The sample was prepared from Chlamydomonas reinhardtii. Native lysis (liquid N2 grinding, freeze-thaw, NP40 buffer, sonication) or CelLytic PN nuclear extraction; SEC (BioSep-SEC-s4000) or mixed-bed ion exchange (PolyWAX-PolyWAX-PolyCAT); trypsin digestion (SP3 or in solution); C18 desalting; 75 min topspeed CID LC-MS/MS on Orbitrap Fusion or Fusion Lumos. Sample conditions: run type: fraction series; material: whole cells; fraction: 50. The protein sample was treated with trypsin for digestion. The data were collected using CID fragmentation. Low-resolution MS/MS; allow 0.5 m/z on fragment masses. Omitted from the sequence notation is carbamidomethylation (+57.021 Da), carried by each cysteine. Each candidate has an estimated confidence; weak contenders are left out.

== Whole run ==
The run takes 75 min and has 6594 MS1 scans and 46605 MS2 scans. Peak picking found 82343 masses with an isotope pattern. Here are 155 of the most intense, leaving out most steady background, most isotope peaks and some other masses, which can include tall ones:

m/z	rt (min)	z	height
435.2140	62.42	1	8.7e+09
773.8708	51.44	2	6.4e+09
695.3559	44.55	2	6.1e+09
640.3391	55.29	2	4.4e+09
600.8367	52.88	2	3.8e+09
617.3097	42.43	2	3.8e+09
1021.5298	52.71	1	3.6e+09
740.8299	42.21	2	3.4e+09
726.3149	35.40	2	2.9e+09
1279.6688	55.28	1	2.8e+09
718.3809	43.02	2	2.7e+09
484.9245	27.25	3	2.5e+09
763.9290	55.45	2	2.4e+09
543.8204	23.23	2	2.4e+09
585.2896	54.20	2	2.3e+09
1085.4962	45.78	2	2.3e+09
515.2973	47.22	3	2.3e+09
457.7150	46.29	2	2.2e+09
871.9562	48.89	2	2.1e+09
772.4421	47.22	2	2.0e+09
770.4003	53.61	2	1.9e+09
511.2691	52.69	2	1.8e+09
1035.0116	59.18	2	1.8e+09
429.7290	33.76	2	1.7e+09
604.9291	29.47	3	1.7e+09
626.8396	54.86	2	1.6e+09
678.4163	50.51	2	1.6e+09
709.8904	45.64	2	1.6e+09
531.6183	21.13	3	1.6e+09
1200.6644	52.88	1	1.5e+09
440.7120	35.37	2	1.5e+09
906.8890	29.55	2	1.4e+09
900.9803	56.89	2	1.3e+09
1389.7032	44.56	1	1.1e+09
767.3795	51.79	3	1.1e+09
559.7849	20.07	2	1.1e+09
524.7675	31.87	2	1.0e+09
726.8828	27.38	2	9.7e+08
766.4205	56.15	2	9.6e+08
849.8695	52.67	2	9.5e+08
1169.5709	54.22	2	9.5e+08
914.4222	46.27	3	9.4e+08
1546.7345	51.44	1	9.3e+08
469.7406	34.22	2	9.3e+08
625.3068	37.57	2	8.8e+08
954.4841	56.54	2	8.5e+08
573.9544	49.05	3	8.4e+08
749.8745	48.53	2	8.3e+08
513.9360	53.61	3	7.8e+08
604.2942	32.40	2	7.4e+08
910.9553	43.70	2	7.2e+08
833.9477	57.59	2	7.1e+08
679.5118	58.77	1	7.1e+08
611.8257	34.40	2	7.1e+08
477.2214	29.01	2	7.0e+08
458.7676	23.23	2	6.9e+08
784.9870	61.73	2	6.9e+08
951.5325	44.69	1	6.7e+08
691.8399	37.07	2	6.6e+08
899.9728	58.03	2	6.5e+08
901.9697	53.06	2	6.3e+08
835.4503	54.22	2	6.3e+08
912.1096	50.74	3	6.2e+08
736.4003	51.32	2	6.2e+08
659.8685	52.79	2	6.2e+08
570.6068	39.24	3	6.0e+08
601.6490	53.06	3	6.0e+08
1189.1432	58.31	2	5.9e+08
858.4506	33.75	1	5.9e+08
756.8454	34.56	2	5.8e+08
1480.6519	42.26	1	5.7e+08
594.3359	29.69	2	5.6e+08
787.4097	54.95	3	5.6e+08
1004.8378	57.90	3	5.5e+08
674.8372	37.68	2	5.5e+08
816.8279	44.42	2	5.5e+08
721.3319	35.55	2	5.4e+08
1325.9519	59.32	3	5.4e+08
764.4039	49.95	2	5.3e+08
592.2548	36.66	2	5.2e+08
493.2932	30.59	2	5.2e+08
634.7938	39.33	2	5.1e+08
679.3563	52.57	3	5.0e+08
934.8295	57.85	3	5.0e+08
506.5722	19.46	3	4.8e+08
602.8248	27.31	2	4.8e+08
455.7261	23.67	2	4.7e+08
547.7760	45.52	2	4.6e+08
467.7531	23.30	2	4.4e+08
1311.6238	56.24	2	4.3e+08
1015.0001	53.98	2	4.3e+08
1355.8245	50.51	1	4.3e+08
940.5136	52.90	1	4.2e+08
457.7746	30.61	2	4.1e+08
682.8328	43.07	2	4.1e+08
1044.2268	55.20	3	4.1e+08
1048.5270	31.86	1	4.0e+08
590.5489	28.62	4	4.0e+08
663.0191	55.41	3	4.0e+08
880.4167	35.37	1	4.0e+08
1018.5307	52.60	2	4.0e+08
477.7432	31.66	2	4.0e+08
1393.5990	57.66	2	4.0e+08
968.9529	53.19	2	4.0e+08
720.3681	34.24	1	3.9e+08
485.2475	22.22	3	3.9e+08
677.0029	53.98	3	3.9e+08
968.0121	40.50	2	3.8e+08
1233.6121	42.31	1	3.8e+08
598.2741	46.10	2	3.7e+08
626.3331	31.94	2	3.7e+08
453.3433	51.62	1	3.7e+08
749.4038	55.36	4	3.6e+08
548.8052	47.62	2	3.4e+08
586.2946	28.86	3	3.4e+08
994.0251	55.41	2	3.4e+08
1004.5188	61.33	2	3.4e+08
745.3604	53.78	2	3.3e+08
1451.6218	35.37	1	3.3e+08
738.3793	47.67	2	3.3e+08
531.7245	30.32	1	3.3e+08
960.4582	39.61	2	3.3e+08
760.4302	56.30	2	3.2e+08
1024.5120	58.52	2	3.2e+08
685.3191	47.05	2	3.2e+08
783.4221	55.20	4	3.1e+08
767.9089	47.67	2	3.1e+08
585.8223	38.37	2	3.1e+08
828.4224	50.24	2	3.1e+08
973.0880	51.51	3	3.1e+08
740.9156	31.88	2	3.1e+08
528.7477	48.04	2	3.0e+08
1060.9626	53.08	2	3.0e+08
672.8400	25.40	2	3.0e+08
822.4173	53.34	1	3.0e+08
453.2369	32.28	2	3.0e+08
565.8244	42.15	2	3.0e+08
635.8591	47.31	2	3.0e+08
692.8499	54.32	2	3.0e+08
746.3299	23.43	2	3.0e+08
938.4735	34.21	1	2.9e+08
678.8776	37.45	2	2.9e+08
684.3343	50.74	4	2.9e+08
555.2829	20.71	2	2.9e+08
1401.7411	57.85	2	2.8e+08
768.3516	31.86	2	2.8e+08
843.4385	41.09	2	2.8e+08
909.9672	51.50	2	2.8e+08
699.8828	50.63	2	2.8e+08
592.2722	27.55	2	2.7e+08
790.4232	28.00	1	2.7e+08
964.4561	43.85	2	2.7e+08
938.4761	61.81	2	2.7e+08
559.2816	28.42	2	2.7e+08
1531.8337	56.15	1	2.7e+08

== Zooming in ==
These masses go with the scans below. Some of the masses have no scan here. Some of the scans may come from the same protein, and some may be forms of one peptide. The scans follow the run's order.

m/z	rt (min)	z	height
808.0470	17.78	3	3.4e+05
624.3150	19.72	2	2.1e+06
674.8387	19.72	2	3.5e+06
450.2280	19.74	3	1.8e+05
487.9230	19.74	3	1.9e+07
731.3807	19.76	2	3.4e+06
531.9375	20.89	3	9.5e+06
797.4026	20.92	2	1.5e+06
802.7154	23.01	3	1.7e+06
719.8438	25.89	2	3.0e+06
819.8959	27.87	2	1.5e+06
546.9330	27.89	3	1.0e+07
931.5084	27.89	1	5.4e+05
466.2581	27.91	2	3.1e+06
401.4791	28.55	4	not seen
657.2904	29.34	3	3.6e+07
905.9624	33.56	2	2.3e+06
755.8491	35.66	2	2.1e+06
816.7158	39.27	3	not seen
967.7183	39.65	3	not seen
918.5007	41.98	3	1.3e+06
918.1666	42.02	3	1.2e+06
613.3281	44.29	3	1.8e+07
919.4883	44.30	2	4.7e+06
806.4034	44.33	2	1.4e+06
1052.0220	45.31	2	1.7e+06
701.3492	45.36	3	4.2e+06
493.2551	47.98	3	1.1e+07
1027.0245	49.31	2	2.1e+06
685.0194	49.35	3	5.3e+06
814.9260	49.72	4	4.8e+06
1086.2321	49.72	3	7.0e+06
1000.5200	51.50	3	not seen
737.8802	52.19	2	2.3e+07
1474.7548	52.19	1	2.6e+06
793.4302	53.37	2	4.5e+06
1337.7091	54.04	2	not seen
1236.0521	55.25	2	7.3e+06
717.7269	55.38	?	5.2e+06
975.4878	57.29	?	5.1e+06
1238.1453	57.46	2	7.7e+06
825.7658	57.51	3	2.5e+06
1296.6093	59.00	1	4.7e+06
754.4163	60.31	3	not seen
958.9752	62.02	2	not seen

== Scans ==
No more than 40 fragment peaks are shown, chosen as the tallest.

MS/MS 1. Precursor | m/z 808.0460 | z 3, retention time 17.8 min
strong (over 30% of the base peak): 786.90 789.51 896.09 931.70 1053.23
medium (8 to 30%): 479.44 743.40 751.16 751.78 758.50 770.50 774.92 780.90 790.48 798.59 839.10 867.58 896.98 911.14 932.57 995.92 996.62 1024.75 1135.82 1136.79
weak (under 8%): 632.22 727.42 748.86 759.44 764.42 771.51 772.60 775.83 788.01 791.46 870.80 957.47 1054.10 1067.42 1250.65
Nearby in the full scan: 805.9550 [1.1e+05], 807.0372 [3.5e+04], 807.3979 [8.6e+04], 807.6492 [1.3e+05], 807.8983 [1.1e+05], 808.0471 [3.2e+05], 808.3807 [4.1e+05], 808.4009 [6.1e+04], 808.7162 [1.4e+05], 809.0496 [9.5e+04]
Candidates, best first:
  IGM(ox)GGEAGGGGSAAAATSAQSTSERPK, 0.90
Protein: Uncharacterized protein (CHLRE_09g402602v5, A0A2K3DCQ7)
Peak identities:
- b7, 632.22
- y25^3, 751.78
- y26^3, 770.50
- y18^2, 839.10
- y19^2, 867.58
- y20^2, 896.09
- y21^2, 931.70
- y22^2, 995.92
- y23^2, 1024.75
- y24^2, 1053.23

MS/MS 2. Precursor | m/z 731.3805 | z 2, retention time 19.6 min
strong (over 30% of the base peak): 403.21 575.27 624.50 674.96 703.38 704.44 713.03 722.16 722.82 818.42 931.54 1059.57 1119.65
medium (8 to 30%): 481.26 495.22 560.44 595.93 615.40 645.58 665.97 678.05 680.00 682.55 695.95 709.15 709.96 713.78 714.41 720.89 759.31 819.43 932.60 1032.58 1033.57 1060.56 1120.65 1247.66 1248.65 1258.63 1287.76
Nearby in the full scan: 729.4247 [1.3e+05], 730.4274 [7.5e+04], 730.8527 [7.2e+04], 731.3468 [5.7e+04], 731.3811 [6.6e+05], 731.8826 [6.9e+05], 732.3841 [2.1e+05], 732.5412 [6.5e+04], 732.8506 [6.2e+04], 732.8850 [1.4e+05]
Candidates, best first:
  ITGASTLDKGDVER, 0.99
Protein: Uncharacterized protein (CHLRE_06g250100v5, A8HYV3)
Peak identities:
- y3, 403.21
- y10^2, 560.44
- y5, 575.27
- y11^2, 595.93
- y12-18^2, 615.40
- y12^2, 624.50
- y13-18^2, 665.97
- y13^2, 674.96
- y6, 703.38
- y6+i, 704.44
- p-18^2, 722.16
- b8, 759.31
- y7, 818.42
- y7+i, 819.43
- y8, 931.54
- y8+i, 932.60
- y9, 1032.58
- y9+i, 1033.57
- b11, 1059.57
- b11+i, 1060.56
- y10, 1119.65
- y10+i, 1120.65
- y12, 1247.66
- y12+i, 1248.65
- b13, 1287.76

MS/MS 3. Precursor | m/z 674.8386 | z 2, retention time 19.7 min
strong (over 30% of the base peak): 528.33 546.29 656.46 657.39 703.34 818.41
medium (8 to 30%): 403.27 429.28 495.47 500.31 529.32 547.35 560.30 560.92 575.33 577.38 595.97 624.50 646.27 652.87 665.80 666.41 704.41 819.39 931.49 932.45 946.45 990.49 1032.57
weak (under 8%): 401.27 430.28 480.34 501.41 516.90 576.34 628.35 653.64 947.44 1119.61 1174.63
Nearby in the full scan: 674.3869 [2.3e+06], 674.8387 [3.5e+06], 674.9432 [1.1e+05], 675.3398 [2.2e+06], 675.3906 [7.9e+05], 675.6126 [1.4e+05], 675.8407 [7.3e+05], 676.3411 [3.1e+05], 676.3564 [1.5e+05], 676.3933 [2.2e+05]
Relative to scan 2, the neutral mass is about 113.08 Da lighter. Recurring here: that scan's y6, y7, y8, y9, y10, y10^2, y11^2 and y12^2. Shifted by that mass: that scan's b8 to 646.27 (b7 here), b11 to 946.45 (b10 here), b13 to 1174.63 (b12 here).
Candidates, best first:
  TGASTLDKGDVER, 0.99
Protein: Uncharacterized protein (CHLRE_06g250100v5, A8HYV3)
Peak identities:
- y3, 403.27
- y4-18, 500.31
- y4-18+i, 501.41
- y9^2, 516.90
- y10^2, 560.30
- y5, 575.33
- y5+i, 576.34
- y11^2, 595.97
- y12^2, 624.50
- b7-18, 628.35
- b7, 646.27
- p-18^2, 665.80
- y6, 703.34
- y6+i, 704.41
- y7, 818.41
- y7+i, 819.39
- y8, 931.49
- y8+i, 932.45
- b10, 946.45
- b10+i, 947.44
- y9, 1032.57
- y10, 1119.61
- b12, 1174.63

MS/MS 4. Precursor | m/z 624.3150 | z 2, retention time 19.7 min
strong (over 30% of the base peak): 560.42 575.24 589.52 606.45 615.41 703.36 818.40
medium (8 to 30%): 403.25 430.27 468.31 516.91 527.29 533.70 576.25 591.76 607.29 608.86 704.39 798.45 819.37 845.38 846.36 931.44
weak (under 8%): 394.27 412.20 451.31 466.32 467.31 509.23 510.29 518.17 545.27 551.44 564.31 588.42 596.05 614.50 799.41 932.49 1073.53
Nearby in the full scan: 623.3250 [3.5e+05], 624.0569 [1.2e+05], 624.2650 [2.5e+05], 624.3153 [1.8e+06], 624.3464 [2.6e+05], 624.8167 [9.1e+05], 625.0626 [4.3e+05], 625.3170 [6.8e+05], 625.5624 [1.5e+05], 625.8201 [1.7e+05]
Compared with scan 3, this peptide measures about 101.05 Da lighter. The two peak together, so the shorter may have broken off the longer in the ion source. Recurring here: that scan's y3, y5, y6, y7, y8, y9^2 and y10^2. Moved by the same mass: scan 3's b7 to 545.27 (b6 here), b10 to 845.38 (b9 here), b12 to 1073.53 (b11 here).
Candidates, best first:
  GASTLDKGDVER, 0.99
Protein: Uncharacterized protein (CHLRE_06g250100v5, A8HYV3)
Peak identities:
- y3, 403.25
- b5-18, 412.20
- b5, 430.27
- y8^2, 466.32
- y9^2, 516.91
- y4, 518.17
- b6-18, 527.29
- b6, 545.27
- y10^2, 560.42
- y5, 575.24
- y5+i, 576.25
- p-18^2, 615.41
- y6, 703.36
- y6+i, 704.39
- y7, 818.40
- y7+i, 819.37
- b9, 845.38
- b9+i, 846.36
- y8, 931.44
- y8+i, 932.49
- b11, 1073.53

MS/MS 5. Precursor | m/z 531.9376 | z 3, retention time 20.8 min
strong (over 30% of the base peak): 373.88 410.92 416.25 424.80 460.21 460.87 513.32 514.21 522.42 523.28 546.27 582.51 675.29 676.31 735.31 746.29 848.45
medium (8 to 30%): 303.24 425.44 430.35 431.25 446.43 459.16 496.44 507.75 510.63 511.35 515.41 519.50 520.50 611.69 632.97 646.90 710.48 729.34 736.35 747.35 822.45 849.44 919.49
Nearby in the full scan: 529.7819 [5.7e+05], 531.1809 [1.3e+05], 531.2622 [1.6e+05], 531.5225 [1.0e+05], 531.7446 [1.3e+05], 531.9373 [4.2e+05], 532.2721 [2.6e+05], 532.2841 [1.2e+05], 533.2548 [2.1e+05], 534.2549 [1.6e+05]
Candidates, best first:
  AQAHVEVLAEDQQR, 0.99
Protein: Prefoldin subunit 4 (CHLRE_16g671750v5, A0A2K3CVP3)
Peak identities:
- y2, 303.24
- y6^2, 373.88
- b8^2, 424.80
- y7^2, 430.35
- y3, 431.25
- b9^2, 460.21
- y4, 546.27
- b11^2, 582.51
- y5, 675.29
- y5+i, 676.31
- b13^2, 710.48
- y6-17, 729.34
- b7, 735.31
- b7+i, 736.35
- y6, 746.29
- y6+i, 747.35
- b8, 848.45
- b8+i, 849.44
- b9, 919.49

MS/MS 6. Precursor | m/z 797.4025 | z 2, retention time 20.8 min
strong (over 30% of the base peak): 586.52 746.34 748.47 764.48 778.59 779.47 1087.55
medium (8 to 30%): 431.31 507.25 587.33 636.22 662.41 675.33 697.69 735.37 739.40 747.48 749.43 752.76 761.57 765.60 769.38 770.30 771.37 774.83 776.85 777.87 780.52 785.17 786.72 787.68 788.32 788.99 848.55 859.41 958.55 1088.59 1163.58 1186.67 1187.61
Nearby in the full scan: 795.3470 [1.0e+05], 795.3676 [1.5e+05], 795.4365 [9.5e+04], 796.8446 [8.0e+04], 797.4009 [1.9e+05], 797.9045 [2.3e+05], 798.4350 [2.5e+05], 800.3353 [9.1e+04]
Same neutral mass as scan 5, at another charge and at about the same time. Shared peaks include that scan's b7, b8, y3, y5 and y6.
Candidates, best first:
  AQAHVEVLAEDQQR, 0.99
Protein: Prefoldin subunit 4 (CHLRE_16g671750v5, A0A2K3CVP3)
Peak identities:
- y3, 431.31
- b5, 507.25
- b6, 636.22
- y11^2, 662.41
- y5, 675.33
- b7, 735.37
- y6, 746.34
- p-18^2, 788.32
- b8, 848.55
- y7, 859.41
- y8, 958.55
- y9, 1087.55
- y9+i, 1088.59
- b11, 1163.58
- y10, 1186.67
- y10+i, 1187.61

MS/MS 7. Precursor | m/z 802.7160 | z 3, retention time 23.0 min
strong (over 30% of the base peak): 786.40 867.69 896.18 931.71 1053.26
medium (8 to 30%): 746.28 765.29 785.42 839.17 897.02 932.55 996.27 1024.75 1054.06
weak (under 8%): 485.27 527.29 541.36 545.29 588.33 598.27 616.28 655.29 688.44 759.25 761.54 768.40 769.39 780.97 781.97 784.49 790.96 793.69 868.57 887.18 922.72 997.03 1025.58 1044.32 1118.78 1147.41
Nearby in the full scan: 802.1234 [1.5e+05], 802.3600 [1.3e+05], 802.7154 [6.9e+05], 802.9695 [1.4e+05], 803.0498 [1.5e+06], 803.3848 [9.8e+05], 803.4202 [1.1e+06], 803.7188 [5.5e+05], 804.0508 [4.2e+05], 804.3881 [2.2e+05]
Against scan 1, this peptide measures about 15.99 Da lighter. Recurring here: that scan's y18^2, y19^2, y21^2, y22^2, y23^2 and y24^2. Moved by the same mass, divided by the ion's charge: scan 1's y25^3 to 746.28, y26^3 to 765.29.
Candidates, best first:
  IGMGGEAGGGGSAAAATSAQSTSERPK, 0.90
Protein: Uncharacterized protein (CHLRE_09g402602v5, A0A2K3DCQ7)
Peak identities:
- b6-18, 527.29
- b6, 545.29
- a7, 588.33
- b8-18, 655.29
- y25^3, 746.28
- y26^3, 765.29
- y18^2, 839.17
- y19^2, 867.69
- y20^2 or b22^2, 896.18
- y21^2, 931.71
- y8, 932.55
- y22^2, 996.27
- y23^2, 1024.75
- y24^2, 1053.26
- y25^2, 1118.78

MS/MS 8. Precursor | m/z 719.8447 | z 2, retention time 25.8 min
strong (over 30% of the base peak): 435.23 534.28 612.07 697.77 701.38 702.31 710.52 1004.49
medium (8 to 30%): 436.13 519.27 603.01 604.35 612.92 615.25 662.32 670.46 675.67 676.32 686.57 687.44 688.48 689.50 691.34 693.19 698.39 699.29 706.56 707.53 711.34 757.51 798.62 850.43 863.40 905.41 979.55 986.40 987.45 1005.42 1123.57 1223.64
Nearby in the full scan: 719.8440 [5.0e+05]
Candidates, best first:
  SEVGSESTQVPYR, 0.99
Protein: Uncharacterized protein (CHLRE_06g250100v5, A8HYV3)
Peak identities:
- y3, 435.23
- y3+i, 436.13
- y4, 534.28
- y11^2, 612.07
- y5, 662.32
- b7, 676.32
- p-18^2, 710.52
- y7, 850.43
- b9, 905.41
- y8, 979.55
- b10-18, 986.40
- b10, 1004.49
- b10+i, 1005.42
- y10, 1123.57

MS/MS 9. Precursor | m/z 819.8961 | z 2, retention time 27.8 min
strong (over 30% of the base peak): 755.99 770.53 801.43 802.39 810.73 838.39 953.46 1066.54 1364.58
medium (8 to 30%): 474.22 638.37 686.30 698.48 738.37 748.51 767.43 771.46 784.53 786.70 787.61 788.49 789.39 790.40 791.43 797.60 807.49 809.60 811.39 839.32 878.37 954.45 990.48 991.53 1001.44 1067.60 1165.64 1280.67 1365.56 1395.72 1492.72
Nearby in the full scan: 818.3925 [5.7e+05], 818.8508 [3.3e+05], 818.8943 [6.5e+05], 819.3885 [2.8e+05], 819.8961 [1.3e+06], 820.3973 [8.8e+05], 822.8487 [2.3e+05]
Candidates, best first:
  KDDDVIDAEFTDKK, 0.99
Protein: Uncharacterized protein (CHLRE_06g250100v5, A8HYV3)
Peak identities:
- b4, 474.22
- y5, 638.37
- b6, 686.30
- y12^2, 698.48
- y13^2, 755.99
- y6, 767.43
- b7, 801.43
- p-18^2, 810.73
- y7, 838.39
- y7+i, 839.32
- y8, 953.46
- y8+i, 954.45
- b9, 1001.44
- y9, 1066.54
- y9+i, 1067.60
- y10, 1165.64
- y11, 1280.67
- b12, 1364.58
- b12+i, 1365.56
- y12, 1395.72
- b13, 1492.72

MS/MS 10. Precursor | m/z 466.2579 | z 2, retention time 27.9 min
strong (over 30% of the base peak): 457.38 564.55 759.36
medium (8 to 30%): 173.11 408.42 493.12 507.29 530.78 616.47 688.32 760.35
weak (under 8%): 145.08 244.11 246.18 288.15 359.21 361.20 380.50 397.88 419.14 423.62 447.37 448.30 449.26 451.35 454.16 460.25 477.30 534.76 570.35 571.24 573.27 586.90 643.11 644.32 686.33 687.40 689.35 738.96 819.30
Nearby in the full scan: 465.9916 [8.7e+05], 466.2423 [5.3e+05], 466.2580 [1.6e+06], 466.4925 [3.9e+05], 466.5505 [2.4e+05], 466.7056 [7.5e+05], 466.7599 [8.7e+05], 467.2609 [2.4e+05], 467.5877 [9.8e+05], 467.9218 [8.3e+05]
Candidates, best first:
  TAADLVDVK, 0.99
Protein: Prefoldin subunit 4 (CHLRE_16g671750v5, A0A2K3CVP3)
Peak identities:
- a2, 145.08
- b2, 173.11
- b3, 244.11
- y2, 246.18
- b4, 359.21
- y3, 361.20
- b5-18, 454.16
- p-18^2, 457.38
- y4, 460.25
- y5, 573.27
- b7, 686.33
- b7+i, 687.40
- y6, 688.32
- y6+i, 689.35
- y7, 759.36
- y7+i, 760.35

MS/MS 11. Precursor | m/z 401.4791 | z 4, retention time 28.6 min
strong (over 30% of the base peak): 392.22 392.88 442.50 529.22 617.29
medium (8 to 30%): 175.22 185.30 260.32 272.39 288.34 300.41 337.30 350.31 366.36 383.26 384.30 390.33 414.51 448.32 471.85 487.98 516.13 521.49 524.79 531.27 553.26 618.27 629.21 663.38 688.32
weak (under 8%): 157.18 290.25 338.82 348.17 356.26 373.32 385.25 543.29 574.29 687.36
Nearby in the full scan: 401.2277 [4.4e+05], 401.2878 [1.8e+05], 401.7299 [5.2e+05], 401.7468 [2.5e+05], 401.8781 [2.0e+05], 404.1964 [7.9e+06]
Candidates, best first:
  QLKEFEGKVPADIK at M+1, 0.25
Protein: Uncharacterized protein (CHLRE_06g250100v5, A8HYV3), if the peptide is right
Peak identities:
- y2, 260.32
- y5^2, 272.39
- y8^2, 414.51
- b8-18^2, 471.85
- b9-18^2, 521.49
- y5, 543.29
- y11^2, 617.29

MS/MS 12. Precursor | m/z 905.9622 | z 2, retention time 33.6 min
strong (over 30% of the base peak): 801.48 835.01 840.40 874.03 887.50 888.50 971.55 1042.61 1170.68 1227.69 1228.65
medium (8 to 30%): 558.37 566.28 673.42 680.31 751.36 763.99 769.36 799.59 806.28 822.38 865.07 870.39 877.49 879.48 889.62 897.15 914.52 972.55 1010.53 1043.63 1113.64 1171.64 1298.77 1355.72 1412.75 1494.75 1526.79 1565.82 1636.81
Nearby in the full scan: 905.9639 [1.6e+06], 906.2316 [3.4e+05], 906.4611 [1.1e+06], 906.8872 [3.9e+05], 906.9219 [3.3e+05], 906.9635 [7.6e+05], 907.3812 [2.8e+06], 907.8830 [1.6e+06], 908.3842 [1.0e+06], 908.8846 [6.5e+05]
Candidates, best first:
  AAAAGGGGAGGAAGLQDQLAAR, 0.99
Protein: Uncharacterized protein (CHLRE_08g378500v5, A0A2K3DHW4)
Peak identities:
- y5, 558.37
- b9-18, 566.28
- y6, 673.42
- b11-18, 680.31
- b12-18, 751.36
- y18^2, 763.99
- b12, 769.36
- y19^2, 799.59
- y7, 801.48
- b13-18, 822.38
- y20^2, 835.01
- b13, 840.40
- y21^2, 870.39
- b14-18, 879.48
- p-18^2, 897.15
- y8, 914.52
- y9, 971.55
- y9+i, 972.55
- b15, 1010.53
- y10, 1042.61
- y10+i, 1043.63
- y11, 1113.64
- y12, 1170.68
- y12+i, 1171.64
- y13, 1227.69
- y13+i, 1228.65
- y14, 1298.77
- y15, 1355.72
- y16, 1412.75
- b19, 1494.75
- y18, 1526.79
- b20, 1565.82
- b21, 1636.81

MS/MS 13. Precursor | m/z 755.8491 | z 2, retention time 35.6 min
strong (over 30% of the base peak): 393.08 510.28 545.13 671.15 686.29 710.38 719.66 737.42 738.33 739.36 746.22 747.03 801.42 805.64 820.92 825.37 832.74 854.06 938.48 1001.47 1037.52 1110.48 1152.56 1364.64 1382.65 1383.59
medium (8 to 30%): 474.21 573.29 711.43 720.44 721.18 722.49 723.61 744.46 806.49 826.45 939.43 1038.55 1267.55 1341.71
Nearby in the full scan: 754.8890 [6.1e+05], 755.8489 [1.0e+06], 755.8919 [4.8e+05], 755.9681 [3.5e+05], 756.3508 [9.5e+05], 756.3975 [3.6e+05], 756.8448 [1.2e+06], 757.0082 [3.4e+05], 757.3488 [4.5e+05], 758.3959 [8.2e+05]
Relative to scan 9, this peptide measures about 128.09 Da lighter. Shared peaks include scan 9's b4, b6, b7, b9 and b12. Shifted by that mass: scan 9's y5 to 510.28 (y4 here), y7 to 710.38 (y6 here), y8 to 825.37 (y7 here), y9 to 938.48 (y8 here), y10 to 1037.52 (y9 here).
Candidates, best first:
  KDDDVIDAEFTDK, 0.99
Protein: Uncharacterized protein (CHLRE_06g250100v5, A8HYV3)
Peak identities:
- b4, 474.21
- y4, 510.28
- b5, 573.29
- b6, 686.29
- y6, 710.38
- y6+i, 711.43
- p-18^2, 747.03
- b7, 801.42
- y7, 825.37
- y7+i, 826.45
- y8, 938.48
- y8+i, 939.43
- b9, 1001.47
- y9, 1037.52
- y9+i, 1038.55
- y10, 1152.56
- y11, 1267.55
- b12, 1364.64
- y12, 1382.65
- y12+i, 1383.59

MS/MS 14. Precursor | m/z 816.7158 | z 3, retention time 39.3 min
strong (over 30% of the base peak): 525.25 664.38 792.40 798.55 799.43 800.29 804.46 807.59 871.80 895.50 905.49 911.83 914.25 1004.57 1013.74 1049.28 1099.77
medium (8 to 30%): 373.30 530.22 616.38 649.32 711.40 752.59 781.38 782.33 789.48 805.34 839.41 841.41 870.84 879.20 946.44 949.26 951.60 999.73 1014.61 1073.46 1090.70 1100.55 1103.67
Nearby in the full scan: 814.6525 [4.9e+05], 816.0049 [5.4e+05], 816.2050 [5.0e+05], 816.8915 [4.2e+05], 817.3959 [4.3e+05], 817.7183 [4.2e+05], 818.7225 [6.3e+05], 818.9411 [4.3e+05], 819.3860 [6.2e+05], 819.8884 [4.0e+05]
Candidates, best first:
  HLTAPSAYPDAEDYIEDQKER, 0.90
Protein: Histone deacetylase domain-containing protein (CHLRE_11g467751v5, A0A2K3D7W9)
Peak identities:
- y6 or y13^2, 804.46
- b8, 841.41
- y17^2, 1013.74
- y18^2, 1049.28
- b19^2, 1073.46
- y19-18^2, 1090.70
- y19^2, 1099.77

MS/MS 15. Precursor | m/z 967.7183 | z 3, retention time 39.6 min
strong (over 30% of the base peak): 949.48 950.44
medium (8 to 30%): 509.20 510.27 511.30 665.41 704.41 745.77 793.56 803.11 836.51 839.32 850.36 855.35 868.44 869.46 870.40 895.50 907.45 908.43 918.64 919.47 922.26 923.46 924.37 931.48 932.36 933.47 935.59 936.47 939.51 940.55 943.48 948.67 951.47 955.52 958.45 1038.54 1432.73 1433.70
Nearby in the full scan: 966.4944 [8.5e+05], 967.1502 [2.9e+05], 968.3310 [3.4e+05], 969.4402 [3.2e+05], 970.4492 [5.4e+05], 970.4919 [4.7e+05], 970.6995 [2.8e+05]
Candidates, best first: unknown

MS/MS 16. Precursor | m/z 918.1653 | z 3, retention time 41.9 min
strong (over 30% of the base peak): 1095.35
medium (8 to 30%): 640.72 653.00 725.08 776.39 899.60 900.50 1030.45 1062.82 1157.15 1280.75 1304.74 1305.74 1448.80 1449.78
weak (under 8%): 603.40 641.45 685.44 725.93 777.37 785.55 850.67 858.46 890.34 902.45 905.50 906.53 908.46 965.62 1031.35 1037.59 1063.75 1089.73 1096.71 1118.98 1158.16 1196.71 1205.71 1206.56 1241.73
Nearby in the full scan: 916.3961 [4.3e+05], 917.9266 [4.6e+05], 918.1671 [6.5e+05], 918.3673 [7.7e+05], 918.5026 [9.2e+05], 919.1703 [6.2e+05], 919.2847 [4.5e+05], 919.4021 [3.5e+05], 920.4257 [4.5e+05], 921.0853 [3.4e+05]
Candidates, best first:
  NATLRPQQQPAVPAPELQQPLASAAR, 0.90
Protein: Uncharacterized protein (CHLRE_09g402602v5, A0A2K3DCQ7)
Peak identities:
- b11^2, 603.40
- b12^2, 653.00
- y7, 685.44
- y14^2, 725.08
- b15-18^2, 776.39
- b15^2, 785.55
- y17^2, 858.46
- b11, 1205.71
- b11+i, 1206.56
- y12, 1280.75
- b12, 1304.74
- b12+i, 1305.74
- y14, 1448.80
- y14+i, 1449.78

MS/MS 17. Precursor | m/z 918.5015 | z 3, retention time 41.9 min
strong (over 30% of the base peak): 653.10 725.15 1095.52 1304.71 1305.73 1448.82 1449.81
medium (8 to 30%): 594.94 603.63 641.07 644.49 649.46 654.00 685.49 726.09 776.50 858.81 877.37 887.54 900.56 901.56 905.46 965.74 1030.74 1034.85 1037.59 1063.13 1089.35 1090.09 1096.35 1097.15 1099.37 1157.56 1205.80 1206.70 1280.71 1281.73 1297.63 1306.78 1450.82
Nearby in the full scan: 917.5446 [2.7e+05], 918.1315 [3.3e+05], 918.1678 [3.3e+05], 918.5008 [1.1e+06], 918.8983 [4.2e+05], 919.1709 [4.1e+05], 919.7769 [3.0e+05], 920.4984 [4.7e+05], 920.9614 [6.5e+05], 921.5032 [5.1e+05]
Candidates, best first:
  NATLRPQQQPAVPAPELQQPLASAAR at M+1, 0.90
Protein: Uncharacterized protein (CHLRE_09g402602v5, A0A2K3DCQ7)
Peak identities:
- b11^2, 603.63
- y12^2, 641.07
- b12^2, 653.10
- y7, 685.49
- y14^2, 725.15
- b15-18^2, 776.50
- y17^2, 858.81
- b19^2, 1034.85
- b9, 1037.59
- y21-18^2, 1090.09
- y21^2, 1099.37
- b11, 1205.80
- y12, 1280.71
- y12+i, 1281.73
- b12, 1304.71
- b12+i, 1305.73
- y14, 1448.82
- y14+i, 1449.81

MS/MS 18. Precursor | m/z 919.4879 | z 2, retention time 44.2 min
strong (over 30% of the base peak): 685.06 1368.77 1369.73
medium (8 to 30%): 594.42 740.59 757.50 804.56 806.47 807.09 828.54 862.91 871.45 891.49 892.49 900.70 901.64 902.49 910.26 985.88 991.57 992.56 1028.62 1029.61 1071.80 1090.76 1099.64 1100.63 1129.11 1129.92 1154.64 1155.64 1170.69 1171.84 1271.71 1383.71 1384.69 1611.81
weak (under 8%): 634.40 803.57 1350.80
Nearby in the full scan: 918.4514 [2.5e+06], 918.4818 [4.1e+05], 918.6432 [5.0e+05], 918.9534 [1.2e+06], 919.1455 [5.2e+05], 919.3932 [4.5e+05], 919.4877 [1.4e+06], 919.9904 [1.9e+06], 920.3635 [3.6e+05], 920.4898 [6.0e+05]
Candidates, best first:
  IINEPTAASLAYGFDKK, 0.99
Protein: Uncharacterized protein (CHLRE_06g250100v5, A8HYV3)
Peak identities:
- y5, 594.42
- y13^2, 685.06
- y6, 757.50
- y15^2, 806.47
- y7, 828.54
- y9, 1028.62
- y9+i, 1029.61
- y10, 1099.64
- y10+i, 1100.63
- y11, 1170.69
- y12, 1271.71
- y13-18, 1350.80
- y13, 1368.77
- y13+i, 1369.73
- y15, 1611.81

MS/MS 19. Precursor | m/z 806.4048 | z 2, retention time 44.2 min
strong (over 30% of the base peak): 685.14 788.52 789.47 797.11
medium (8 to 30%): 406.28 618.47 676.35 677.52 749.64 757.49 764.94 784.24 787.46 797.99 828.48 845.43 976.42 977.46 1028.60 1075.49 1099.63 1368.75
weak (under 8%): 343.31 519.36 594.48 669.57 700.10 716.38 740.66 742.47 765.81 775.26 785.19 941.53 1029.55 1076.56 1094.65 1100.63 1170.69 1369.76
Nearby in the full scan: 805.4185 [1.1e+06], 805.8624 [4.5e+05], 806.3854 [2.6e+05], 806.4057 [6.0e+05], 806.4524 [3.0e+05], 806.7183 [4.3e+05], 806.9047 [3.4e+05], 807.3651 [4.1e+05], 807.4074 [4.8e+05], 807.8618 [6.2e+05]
Compared with scan 18, the neutral mass is about 226.17 Da lighter. The two peak together, so the shorter may have broken off the longer in the ion source. The peaks in common include that scan's y5, y6, y7, y9, y10, y11, y13 and y13^2.
Candidates, best first:
  NEPTAASLAYGFDKK, 0.99
Protein: Uncharacterized protein (CHLRE_06g250100v5, A8HYV3)
Peak identities:
- y4-18, 519.36
- y5, 594.48
- y13^2, 685.14
- y14^2, 749.64
- y6, 757.49
- p-18^2, 797.11
- y7, 828.48
- y8, 941.53
- y9, 1028.60
- y9+i, 1029.55
- b11, 1075.49
- b11+i, 1076.56
- y10, 1099.63
- y10+i, 1100.63
- y11, 1170.69
- y13, 1368.75
- y13+i, 1369.76

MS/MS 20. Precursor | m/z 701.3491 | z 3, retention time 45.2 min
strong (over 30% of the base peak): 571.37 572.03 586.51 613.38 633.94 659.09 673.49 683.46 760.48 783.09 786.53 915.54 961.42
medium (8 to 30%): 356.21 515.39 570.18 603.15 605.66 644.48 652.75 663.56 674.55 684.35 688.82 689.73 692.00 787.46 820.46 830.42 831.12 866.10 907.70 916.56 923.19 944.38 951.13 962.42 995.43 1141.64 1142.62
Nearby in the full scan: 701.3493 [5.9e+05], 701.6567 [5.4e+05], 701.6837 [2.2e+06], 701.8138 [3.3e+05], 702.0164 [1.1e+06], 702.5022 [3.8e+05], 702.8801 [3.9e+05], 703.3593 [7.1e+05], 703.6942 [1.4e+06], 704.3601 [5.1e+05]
Candidates, best first:
  CPNAGKDFAPEEISAQVLR, 0.99
Protein: Uncharacterized protein (CHLRE_06g250100v5, A8HYV3)
Peak identities:
- y4, 515.39
- y10^2, 571.37
- y5, 586.51
- b12^2, 659.09
- y6, 673.49
- y6+i, 674.55
- y7, 786.53
- y7+i, 787.46
- y15^2, 830.42
- y16^2, 866.10
- y8, 915.54
- y8+i, 916.56
- y17^2, 923.19
- b9, 961.42
- b9+i, 962.42
- y10, 1141.64
- y10+i, 1142.62

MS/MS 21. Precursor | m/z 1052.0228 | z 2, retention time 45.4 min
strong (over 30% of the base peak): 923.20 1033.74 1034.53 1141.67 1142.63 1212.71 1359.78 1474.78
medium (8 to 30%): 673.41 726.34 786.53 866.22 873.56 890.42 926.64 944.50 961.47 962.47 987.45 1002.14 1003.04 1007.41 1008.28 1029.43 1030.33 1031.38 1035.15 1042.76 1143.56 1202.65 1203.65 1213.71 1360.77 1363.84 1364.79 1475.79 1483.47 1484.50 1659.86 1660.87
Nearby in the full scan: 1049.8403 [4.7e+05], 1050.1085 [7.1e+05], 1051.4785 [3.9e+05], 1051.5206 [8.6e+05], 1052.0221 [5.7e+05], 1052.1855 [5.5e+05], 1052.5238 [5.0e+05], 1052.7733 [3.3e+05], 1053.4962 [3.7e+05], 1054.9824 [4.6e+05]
Candidates, best first:
  CPNAGKDFAPEEISAQVLR at M+1, 0.99
Protein: Uncharacterized protein (CHLRE_06g250100v5, A8HYV3)
Peak identities:
- y6, 673.41
- b7-17, 726.34
- y7, 786.53
- y16^2, 866.22
- b8, 890.42
- y17^2, 923.20
- b9-17, 944.50
- b9, 961.47
- b9+i, 962.47
- p-18^2, 1042.76
- y10, 1141.67
- y10+i, 1142.63
- y11, 1212.71
- y11+i, 1213.71
- y12, 1359.78
- y12+i, 1360.77
- y13, 1474.78
- y13+i, 1475.79
- y15, 1659.86
- y15+i, 1660.87

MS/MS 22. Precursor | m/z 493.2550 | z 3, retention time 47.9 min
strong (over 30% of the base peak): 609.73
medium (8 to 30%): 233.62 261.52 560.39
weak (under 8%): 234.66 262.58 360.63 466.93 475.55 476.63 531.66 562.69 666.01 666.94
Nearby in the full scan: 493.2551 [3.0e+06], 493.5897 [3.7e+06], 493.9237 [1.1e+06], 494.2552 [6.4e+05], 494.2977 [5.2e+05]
Candidates, best first:
  FLVGECLVHFEK, 0.99
Protein: Prefoldin subunit 4 (CHLRE_16g671750v5, A0A2K3CVP3)
Peak identities:
- a2, 233.62
- b2, 261.52
- y10^2, 609.73
- y11^2, 666.01

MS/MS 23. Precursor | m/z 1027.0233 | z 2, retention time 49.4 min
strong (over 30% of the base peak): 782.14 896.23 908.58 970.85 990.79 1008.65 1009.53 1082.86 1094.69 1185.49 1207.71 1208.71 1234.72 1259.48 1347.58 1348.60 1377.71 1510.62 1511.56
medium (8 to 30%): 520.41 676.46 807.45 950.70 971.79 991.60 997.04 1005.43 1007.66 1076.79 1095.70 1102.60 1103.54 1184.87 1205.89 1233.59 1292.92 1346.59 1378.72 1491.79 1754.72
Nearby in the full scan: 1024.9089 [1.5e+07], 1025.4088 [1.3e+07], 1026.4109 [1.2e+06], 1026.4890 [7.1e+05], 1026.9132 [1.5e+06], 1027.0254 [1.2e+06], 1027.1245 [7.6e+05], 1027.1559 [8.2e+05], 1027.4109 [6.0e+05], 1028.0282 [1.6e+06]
Candidates, best first:
  FDIDANGILSVTATDKGTSK, 0.99
Protein: Uncharacterized protein (CHLRE_06g250100v5, A8HYV3)
Peak identities:
- y5, 520.41
- b6, 676.46
- y16^2, 782.14
- y8, 807.45
- y18^2, 896.23
- y9, 908.58
- y10, 1007.66
- y11, 1094.69
- y11+i, 1095.70
- y12, 1207.71
- y12+i, 1208.71
- y14, 1377.71
- y14+i, 1378.72
- y15, 1491.79

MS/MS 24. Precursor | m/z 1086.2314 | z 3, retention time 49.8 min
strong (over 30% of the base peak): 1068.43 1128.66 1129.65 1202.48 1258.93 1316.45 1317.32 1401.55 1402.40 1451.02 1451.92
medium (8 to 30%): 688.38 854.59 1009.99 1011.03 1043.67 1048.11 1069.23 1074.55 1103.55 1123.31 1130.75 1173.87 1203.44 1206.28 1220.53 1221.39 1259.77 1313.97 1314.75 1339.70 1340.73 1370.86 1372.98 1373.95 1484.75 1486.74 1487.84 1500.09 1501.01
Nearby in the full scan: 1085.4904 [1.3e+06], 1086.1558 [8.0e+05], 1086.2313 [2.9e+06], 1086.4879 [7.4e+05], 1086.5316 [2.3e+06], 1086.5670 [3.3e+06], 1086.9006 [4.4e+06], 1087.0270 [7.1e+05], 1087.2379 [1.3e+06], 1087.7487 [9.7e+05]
Candidates, best first:
  EKVVGIDLGTTNSAVAAMEGGKPTIITNAEGGR, 0.90
Protein: Uncharacterized protein (CHLRE_06g250100v5, A8HYV3)
Peak identities:
- b8, 854.59
- y23^2, 1123.31
- y11, 1128.66
- y11+i, 1129.65
- y24^2, 1173.87
- y25^2, 1202.48
- b25^2, 1220.53
- y26^2, 1258.93
- y13, 1313.97
- b13, 1314.75
- y27^2, 1316.45
- y14, 1370.86
- y28^2, 1372.98
- y29^2, 1401.55
- y30^2, 1451.02
- b15 or b30^2, 1484.75

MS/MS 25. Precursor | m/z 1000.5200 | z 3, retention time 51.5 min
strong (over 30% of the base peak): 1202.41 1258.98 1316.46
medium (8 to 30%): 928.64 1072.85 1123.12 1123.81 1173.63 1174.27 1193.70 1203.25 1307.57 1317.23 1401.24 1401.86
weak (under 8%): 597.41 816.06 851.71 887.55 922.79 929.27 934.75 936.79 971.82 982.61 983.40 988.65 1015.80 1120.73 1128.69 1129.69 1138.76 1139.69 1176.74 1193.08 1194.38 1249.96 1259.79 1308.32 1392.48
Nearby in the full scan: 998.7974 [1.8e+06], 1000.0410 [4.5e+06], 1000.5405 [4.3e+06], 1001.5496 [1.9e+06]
Relative to scan 24, this peptide measures about 257.13 Da lighter. The peaks in common include scan 24's y23^2, y24^2, y25^2, y26^2, y27^2 and y29^2. Moved by the same mass: that scan's b8 to 597.41 (b6 here).
Candidates, best first:
  VVGIDLGTTNSAVAAMEGGKPTIITNAEGGR, 0.90
Protein: Uncharacterized protein (CHLRE_06g250100v5, A8HYV3)
Peak identities:
- b6, 597.41
- y17^2, 851.71
- y21^2, 1015.80
- y22^2, 1072.85
- y23^2, 1123.12
- y24^2, 1173.63
- y25^2, 1202.41
- y26^2, 1258.98
- y27-18^2 or y27-17^2, 1307.57
- y27^2, 1316.46
- y29^2, 1401.24

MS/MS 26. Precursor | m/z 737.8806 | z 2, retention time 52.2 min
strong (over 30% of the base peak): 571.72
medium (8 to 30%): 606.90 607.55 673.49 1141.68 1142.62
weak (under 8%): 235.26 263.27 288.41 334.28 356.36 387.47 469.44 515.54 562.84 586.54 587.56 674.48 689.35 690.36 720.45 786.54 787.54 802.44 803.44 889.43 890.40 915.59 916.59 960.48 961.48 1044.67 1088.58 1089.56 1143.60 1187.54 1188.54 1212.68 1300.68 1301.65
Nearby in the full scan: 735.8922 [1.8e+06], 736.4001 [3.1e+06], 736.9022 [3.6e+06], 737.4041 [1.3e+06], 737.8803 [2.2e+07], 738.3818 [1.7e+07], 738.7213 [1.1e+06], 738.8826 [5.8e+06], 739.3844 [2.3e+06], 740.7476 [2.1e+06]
Against scan 20, the neutral mass is about 627.28 Da lighter. The peaks in common include that scan's y4, y5, y6, y7, y8, y10 and y10^2. Moved by the same mass: that scan's b9 to 334.28 (b3 here).
Candidates, best first:
  DFAPEEISAQVLR, 0.99
Protein: Uncharacterized protein (CHLRE_06g250100v5, A8HYV3)
Peak identities:
- a2, 235.26
- b2, 263.27
- b3, 334.28
- y3, 387.47
- y4, 515.54
- y10^2, 571.72
- y5, 586.54
- y5+i, 587.56
- y11^2, 606.90
- y6, 673.49
- y6+i, 674.48
- b6, 689.35
- b6+i, 690.36
- y7, 786.54
- y7+i, 787.54
- b7, 802.44
- b7+i, 803.44
- b8, 889.43
- b8+i, 890.40
- y8, 915.59
- y8+i, 916.59
- b9, 960.48
- b9+i, 961.48
- b10, 1088.58
- y10, 1141.68
- y10+i, 1142.62
- b11, 1187.54
- b11+i, 1188.54
- b12, 1300.68

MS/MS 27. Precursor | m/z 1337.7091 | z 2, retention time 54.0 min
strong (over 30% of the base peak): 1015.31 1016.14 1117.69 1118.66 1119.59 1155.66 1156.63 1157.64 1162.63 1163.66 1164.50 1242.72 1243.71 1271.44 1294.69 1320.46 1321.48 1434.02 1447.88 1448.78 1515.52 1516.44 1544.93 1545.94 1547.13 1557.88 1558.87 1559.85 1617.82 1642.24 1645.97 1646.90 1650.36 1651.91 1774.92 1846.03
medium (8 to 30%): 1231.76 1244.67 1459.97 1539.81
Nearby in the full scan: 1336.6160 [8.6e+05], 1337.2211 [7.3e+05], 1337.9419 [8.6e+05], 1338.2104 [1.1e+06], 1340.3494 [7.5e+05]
Candidates, best first:
  AKIELSGMAQTSINLPFITATADGPK, 0.60
Protein: Uncharacterized protein (CHLRE_06g250100v5, A8HYV3), if the peptide is right
Peak identities:
- y11, 1117.69
- y11+i, 1118.66
- b15-18, 1539.81
- y15, 1544.93
- b15, 1557.88
- b15+i, 1558.87
- y16, 1645.97

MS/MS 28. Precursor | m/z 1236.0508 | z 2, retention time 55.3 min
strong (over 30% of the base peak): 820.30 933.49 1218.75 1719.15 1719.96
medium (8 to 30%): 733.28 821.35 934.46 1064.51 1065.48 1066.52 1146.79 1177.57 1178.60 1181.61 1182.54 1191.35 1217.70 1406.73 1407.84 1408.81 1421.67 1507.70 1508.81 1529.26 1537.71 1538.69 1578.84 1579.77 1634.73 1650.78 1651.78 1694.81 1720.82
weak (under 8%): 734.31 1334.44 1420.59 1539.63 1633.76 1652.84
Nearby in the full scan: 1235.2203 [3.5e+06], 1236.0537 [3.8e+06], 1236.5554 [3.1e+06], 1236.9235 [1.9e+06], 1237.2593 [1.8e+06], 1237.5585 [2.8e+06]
Candidates, best first:
  YLEELEDASNELMLSDDDNVR at M+1, 0.80
  YLEELEDASN(deam)ELMLSDDDNVR, 0.05
The extra dalton could be deamidation or an isotope peak.
Protein: Prefoldin subunit 4 (CHLRE_16g671750v5, A0A2K3CVP3)
Peak identities (first sequence):
- y6, 733.28
- y7, 820.30
- y7+i, 821.35
- y8, 933.49
- y8+i, 934.46
- y9, 1064.51
- y10, 1177.57
- y10+i, 1178.60
- b12, 1406.73
- y12, 1420.59
- y12+i, 1421.67
- y13, 1507.70
- b13, 1537.71
- y14, 1578.84
- y14+i, 1579.77
- b14-17, 1633.76
- b14-17+i, 1634.73
- b14, 1650.78

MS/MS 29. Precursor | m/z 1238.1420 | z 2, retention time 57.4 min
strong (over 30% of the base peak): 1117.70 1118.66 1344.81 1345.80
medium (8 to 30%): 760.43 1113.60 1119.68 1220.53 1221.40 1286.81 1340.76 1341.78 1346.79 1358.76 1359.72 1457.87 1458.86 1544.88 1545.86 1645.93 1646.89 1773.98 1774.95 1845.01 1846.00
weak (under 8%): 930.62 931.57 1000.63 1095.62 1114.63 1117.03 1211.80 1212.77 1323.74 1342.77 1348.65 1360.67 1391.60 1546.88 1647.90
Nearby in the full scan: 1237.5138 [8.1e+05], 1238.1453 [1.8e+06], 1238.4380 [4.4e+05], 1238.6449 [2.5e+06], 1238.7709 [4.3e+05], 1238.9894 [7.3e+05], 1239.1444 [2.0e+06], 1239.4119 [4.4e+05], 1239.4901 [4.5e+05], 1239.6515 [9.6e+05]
Candidates, best first:
  IELSGMAQTSINLPFITATADGPK, 0.90
Protein: Uncharacterized protein (CHLRE_06g250100v5, A8HYV3)
Peak identities:
- y8, 760.43
- b9, 931.57
- b10-18, 1000.63
- b11-18, 1113.60
- y22^2, 1117.03
- y11, 1117.70
- y11+i, 1118.66
- y12-18, 1212.77
- b13-18, 1340.76
- b13-18+i, 1341.78
- y13, 1344.81
- y13+i, 1345.80
- b13, 1358.76
- b13+i, 1359.72
- y14, 1457.87
- y14+i, 1458.86
- y15, 1544.88
- y15+i, 1545.86
- y16, 1645.93
- y16+i, 1646.89
- y17, 1773.98
- y17+i, 1774.95
- y18, 1845.01
- y18+i, 1846.00

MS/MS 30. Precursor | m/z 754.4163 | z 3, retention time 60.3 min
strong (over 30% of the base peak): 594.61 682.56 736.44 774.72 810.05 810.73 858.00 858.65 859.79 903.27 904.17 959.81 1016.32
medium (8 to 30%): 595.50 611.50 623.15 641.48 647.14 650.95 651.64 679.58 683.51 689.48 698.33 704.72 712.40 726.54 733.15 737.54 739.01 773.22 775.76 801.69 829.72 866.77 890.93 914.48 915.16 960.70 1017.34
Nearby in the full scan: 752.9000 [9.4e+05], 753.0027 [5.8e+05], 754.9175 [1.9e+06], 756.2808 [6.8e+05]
Candidates, best first:
  DLLLSVAALAEAASGLPAHGQ(deam)VR at M+1, 0.85
Protein: Uncharacterized protein (CHLRE_08g378500v5, A0A2K3DHW4)
Peak identities:
- b6, 641.48
- b7, 712.40
- y16^2, 774.72
- y17^2, 810.73
- y19^2, 903.27
- y20^2, 959.81
- y21^2, 1016.32

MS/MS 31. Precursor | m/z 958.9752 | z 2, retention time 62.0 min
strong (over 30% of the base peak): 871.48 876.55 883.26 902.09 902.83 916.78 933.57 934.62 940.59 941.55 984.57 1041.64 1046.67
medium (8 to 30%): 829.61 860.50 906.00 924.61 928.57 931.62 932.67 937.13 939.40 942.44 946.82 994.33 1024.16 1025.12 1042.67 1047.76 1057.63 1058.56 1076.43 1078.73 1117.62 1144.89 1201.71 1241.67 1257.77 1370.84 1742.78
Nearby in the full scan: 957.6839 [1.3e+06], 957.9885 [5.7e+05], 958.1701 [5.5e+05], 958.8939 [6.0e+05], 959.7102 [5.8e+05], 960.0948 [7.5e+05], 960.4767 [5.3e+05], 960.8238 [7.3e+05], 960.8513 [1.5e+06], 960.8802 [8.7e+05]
Candidates, best first:
  (ac)-ASQGTLAEALGCIEEVAR, 0.90
Protein: Uncharacterized protein (CHLRE_08g378500v5, A0A2K3DHW4)
Peak identities:
- b9, 871.48
- y7, 876.55
- y17^2, 902.83
- y8, 933.57
- y8+i, 934.62
- b10, 984.57
- b11, 1041.64
- b11+i, 1042.67
- y9, 1046.67
- y9+i, 1047.76
- y10, 1117.62
- b12, 1201.71
- b17, 1742.78

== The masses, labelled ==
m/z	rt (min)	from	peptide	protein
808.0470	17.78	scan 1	IGM(ox)GGEAGGGGSAAAATSAQSTSERPK	Uncharacterized protein (A0A2K3DCQ7)
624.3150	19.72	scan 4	GASTLDKGDVER	Uncharacterized protein (A8HYV3)
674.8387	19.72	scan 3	TGASTLDKGDVER	Uncharacterized protein (A8HYV3)
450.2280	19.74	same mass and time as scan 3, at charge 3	TGASTLDKGDVER	Uncharacterized protein (A8HYV3)
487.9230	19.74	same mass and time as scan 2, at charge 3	ITGASTLDKGDVER	Uncharacterized protein (A8HYV3)
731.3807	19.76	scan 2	ITGASTLDKGDVER	Uncharacterized protein (A8HYV3)
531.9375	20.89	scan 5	AQAHVEVLAEDQQR	Prefoldin subunit 4 (A0A2K3CVP3)
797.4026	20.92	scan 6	AQAHVEVLAEDQQR	Prefoldin subunit 4 (A0A2K3CVP3)
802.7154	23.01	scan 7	IGMGGEAGGGGSAAAATSAQSTSERPK	Uncharacterized protein (A0A2K3DCQ7)
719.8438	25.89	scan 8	SEVGSESTQVPYR	Uncharacterized protein (A8HYV3)
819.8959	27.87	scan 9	KDDDVIDAEFTDKK	Uncharacterized protein (A8HYV3)
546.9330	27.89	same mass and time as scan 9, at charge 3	KDDDVIDAEFTDKK	Uncharacterized protein (A8HYV3)
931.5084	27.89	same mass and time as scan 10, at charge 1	TAADLVDVK	Prefoldin subunit 4 (A0A2K3CVP3)
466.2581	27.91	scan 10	TAADLVDVK	Prefoldin subunit 4 (A0A2K3CVP3)
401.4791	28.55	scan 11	QLKEFEGKVPADIK at M+1 (only a guess)	Uncharacterized protein (A8HYV3), if the peptide is right
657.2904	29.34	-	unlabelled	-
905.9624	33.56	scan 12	AAAAGGGGAGGAAGLQDQLAAR	Uncharacterized protein (A0A2K3DHW4)
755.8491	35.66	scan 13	KDDDVIDAEFTDK	Uncharacterized protein (A8HYV3)
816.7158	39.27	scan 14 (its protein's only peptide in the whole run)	HLTAPSAYPDAEDYIEDQKER	Histone deacetylase domain-containing protein (A0A2K3D7W9) (rests on one peptide)
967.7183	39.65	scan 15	unlabelled	-
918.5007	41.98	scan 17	NATLRPQQQPAVPAPELQQPLASAAR at M+1	Uncharacterized protein (A0A2K3DCQ7)
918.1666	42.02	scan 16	NATLRPQQQPAVPAPELQQPLASAAR	Uncharacterized protein (A0A2K3DCQ7)
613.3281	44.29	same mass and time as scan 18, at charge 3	IINEPTAASLAYGFDKK	Uncharacterized protein (A8HYV3)
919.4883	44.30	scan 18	IINEPTAASLAYGFDKK	Uncharacterized protein (A8HYV3)
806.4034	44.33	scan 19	NEPTAASLAYGFDKK	Uncharacterized protein (A8HYV3)
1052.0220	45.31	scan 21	CPNAGKDFAPEEISAQVLR at M+1	Uncharacterized protein (A8HYV3)
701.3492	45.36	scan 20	CPNAGKDFAPEEISAQVLR	Uncharacterized protein (A8HYV3)
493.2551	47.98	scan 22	FLVGECLVHFEK	Prefoldin subunit 4 (A0A2K3CVP3)
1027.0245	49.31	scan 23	FDIDANGILSVTATDKGTSK	Uncharacterized protein (A8HYV3)
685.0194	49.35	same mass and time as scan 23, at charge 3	FDIDANGILSVTATDKGTSK	Uncharacterized protein (A8HYV3)
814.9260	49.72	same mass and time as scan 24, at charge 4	EKVVGIDLGTTNSAVAAMEGGKPTIITNAEGGR	Uncharacterized protein (A8HYV3)
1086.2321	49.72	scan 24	EKVVGIDLGTTNSAVAAMEGGKPTIITNAEGGR	Uncharacterized protein (A8HYV3)
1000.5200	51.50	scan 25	VVGIDLGTTNSAVAAMEGGKPTIITNAEGGR	Uncharacterized protein (A8HYV3)
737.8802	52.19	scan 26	DFAPEEISAQVLR	Uncharacterized protein (A8HYV3)
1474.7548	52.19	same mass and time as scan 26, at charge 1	DFAPEEISAQVLR	Uncharacterized protein (A8HYV3)
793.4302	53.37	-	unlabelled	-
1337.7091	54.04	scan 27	AKIELSGMAQTSINLPFITATADGPK (uncertain)	Uncharacterized protein (A8HYV3), if the peptide is right
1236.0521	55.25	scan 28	YLEELEDASNELMLSDDDNVR at M+1 (uncertain)	Prefoldin subunit 4 (A0A2K3CVP3)
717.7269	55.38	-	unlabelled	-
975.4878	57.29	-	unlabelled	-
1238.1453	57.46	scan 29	IELSGMAQTSINLPFITATADGPK	Uncharacterized protein (A8HYV3)
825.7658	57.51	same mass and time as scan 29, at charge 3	IELSGMAQTSINLPFITATADGPK	Uncharacterized protein (A8HYV3)
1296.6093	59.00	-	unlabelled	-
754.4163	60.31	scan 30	DLLLSVAALAEAASGLPAHGQ(deam)VR at M+1	Uncharacterized protein (A0A2K3DHW4)
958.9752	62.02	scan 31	(ac)-ASQGTLAEALGCIEEVAR	Uncharacterized protein (A0A2K3DHW4)

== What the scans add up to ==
- Scans 1, 7, 16 and 17: 2 peptides of Uncharacterized protein (CHLRE_09g402602v5, A0A2K3DCQ7). These scans cover residues 1309-1334 and 1386-1412 of its 1424 residues.
- Scans 2, 3, 4, 8, 9, 13, 18, 19, 20, 21, 23, 24, 25, 26 and 29: 14 peptides of Uncharacterized protein (CHLRE_06g250100v5, A8HYV3). These scans cover residues 41-73, 117-129, 141-159, 206-222, 304-327, 510-529, 535-548 and 666-679 of its 679 residues. Scans 11 and 27 may belong here too.
- Scans 5, 6, 10, 22 and 28: 4 peptides of Prefoldin subunit 4 (CHLRE_16g671750v5, A0A2K3CVP3). These scans cover residues 4-17, 41-73 and 94-102 of its 125 residues.
- Scans 12, 30 and 31: 3 peptides of Uncharacterized protein (CHLRE_08g378500v5, A0A2K3DHW4). These scans cover residues 2-19, 1015-1037 and 1410-1431 of its 1457 residues.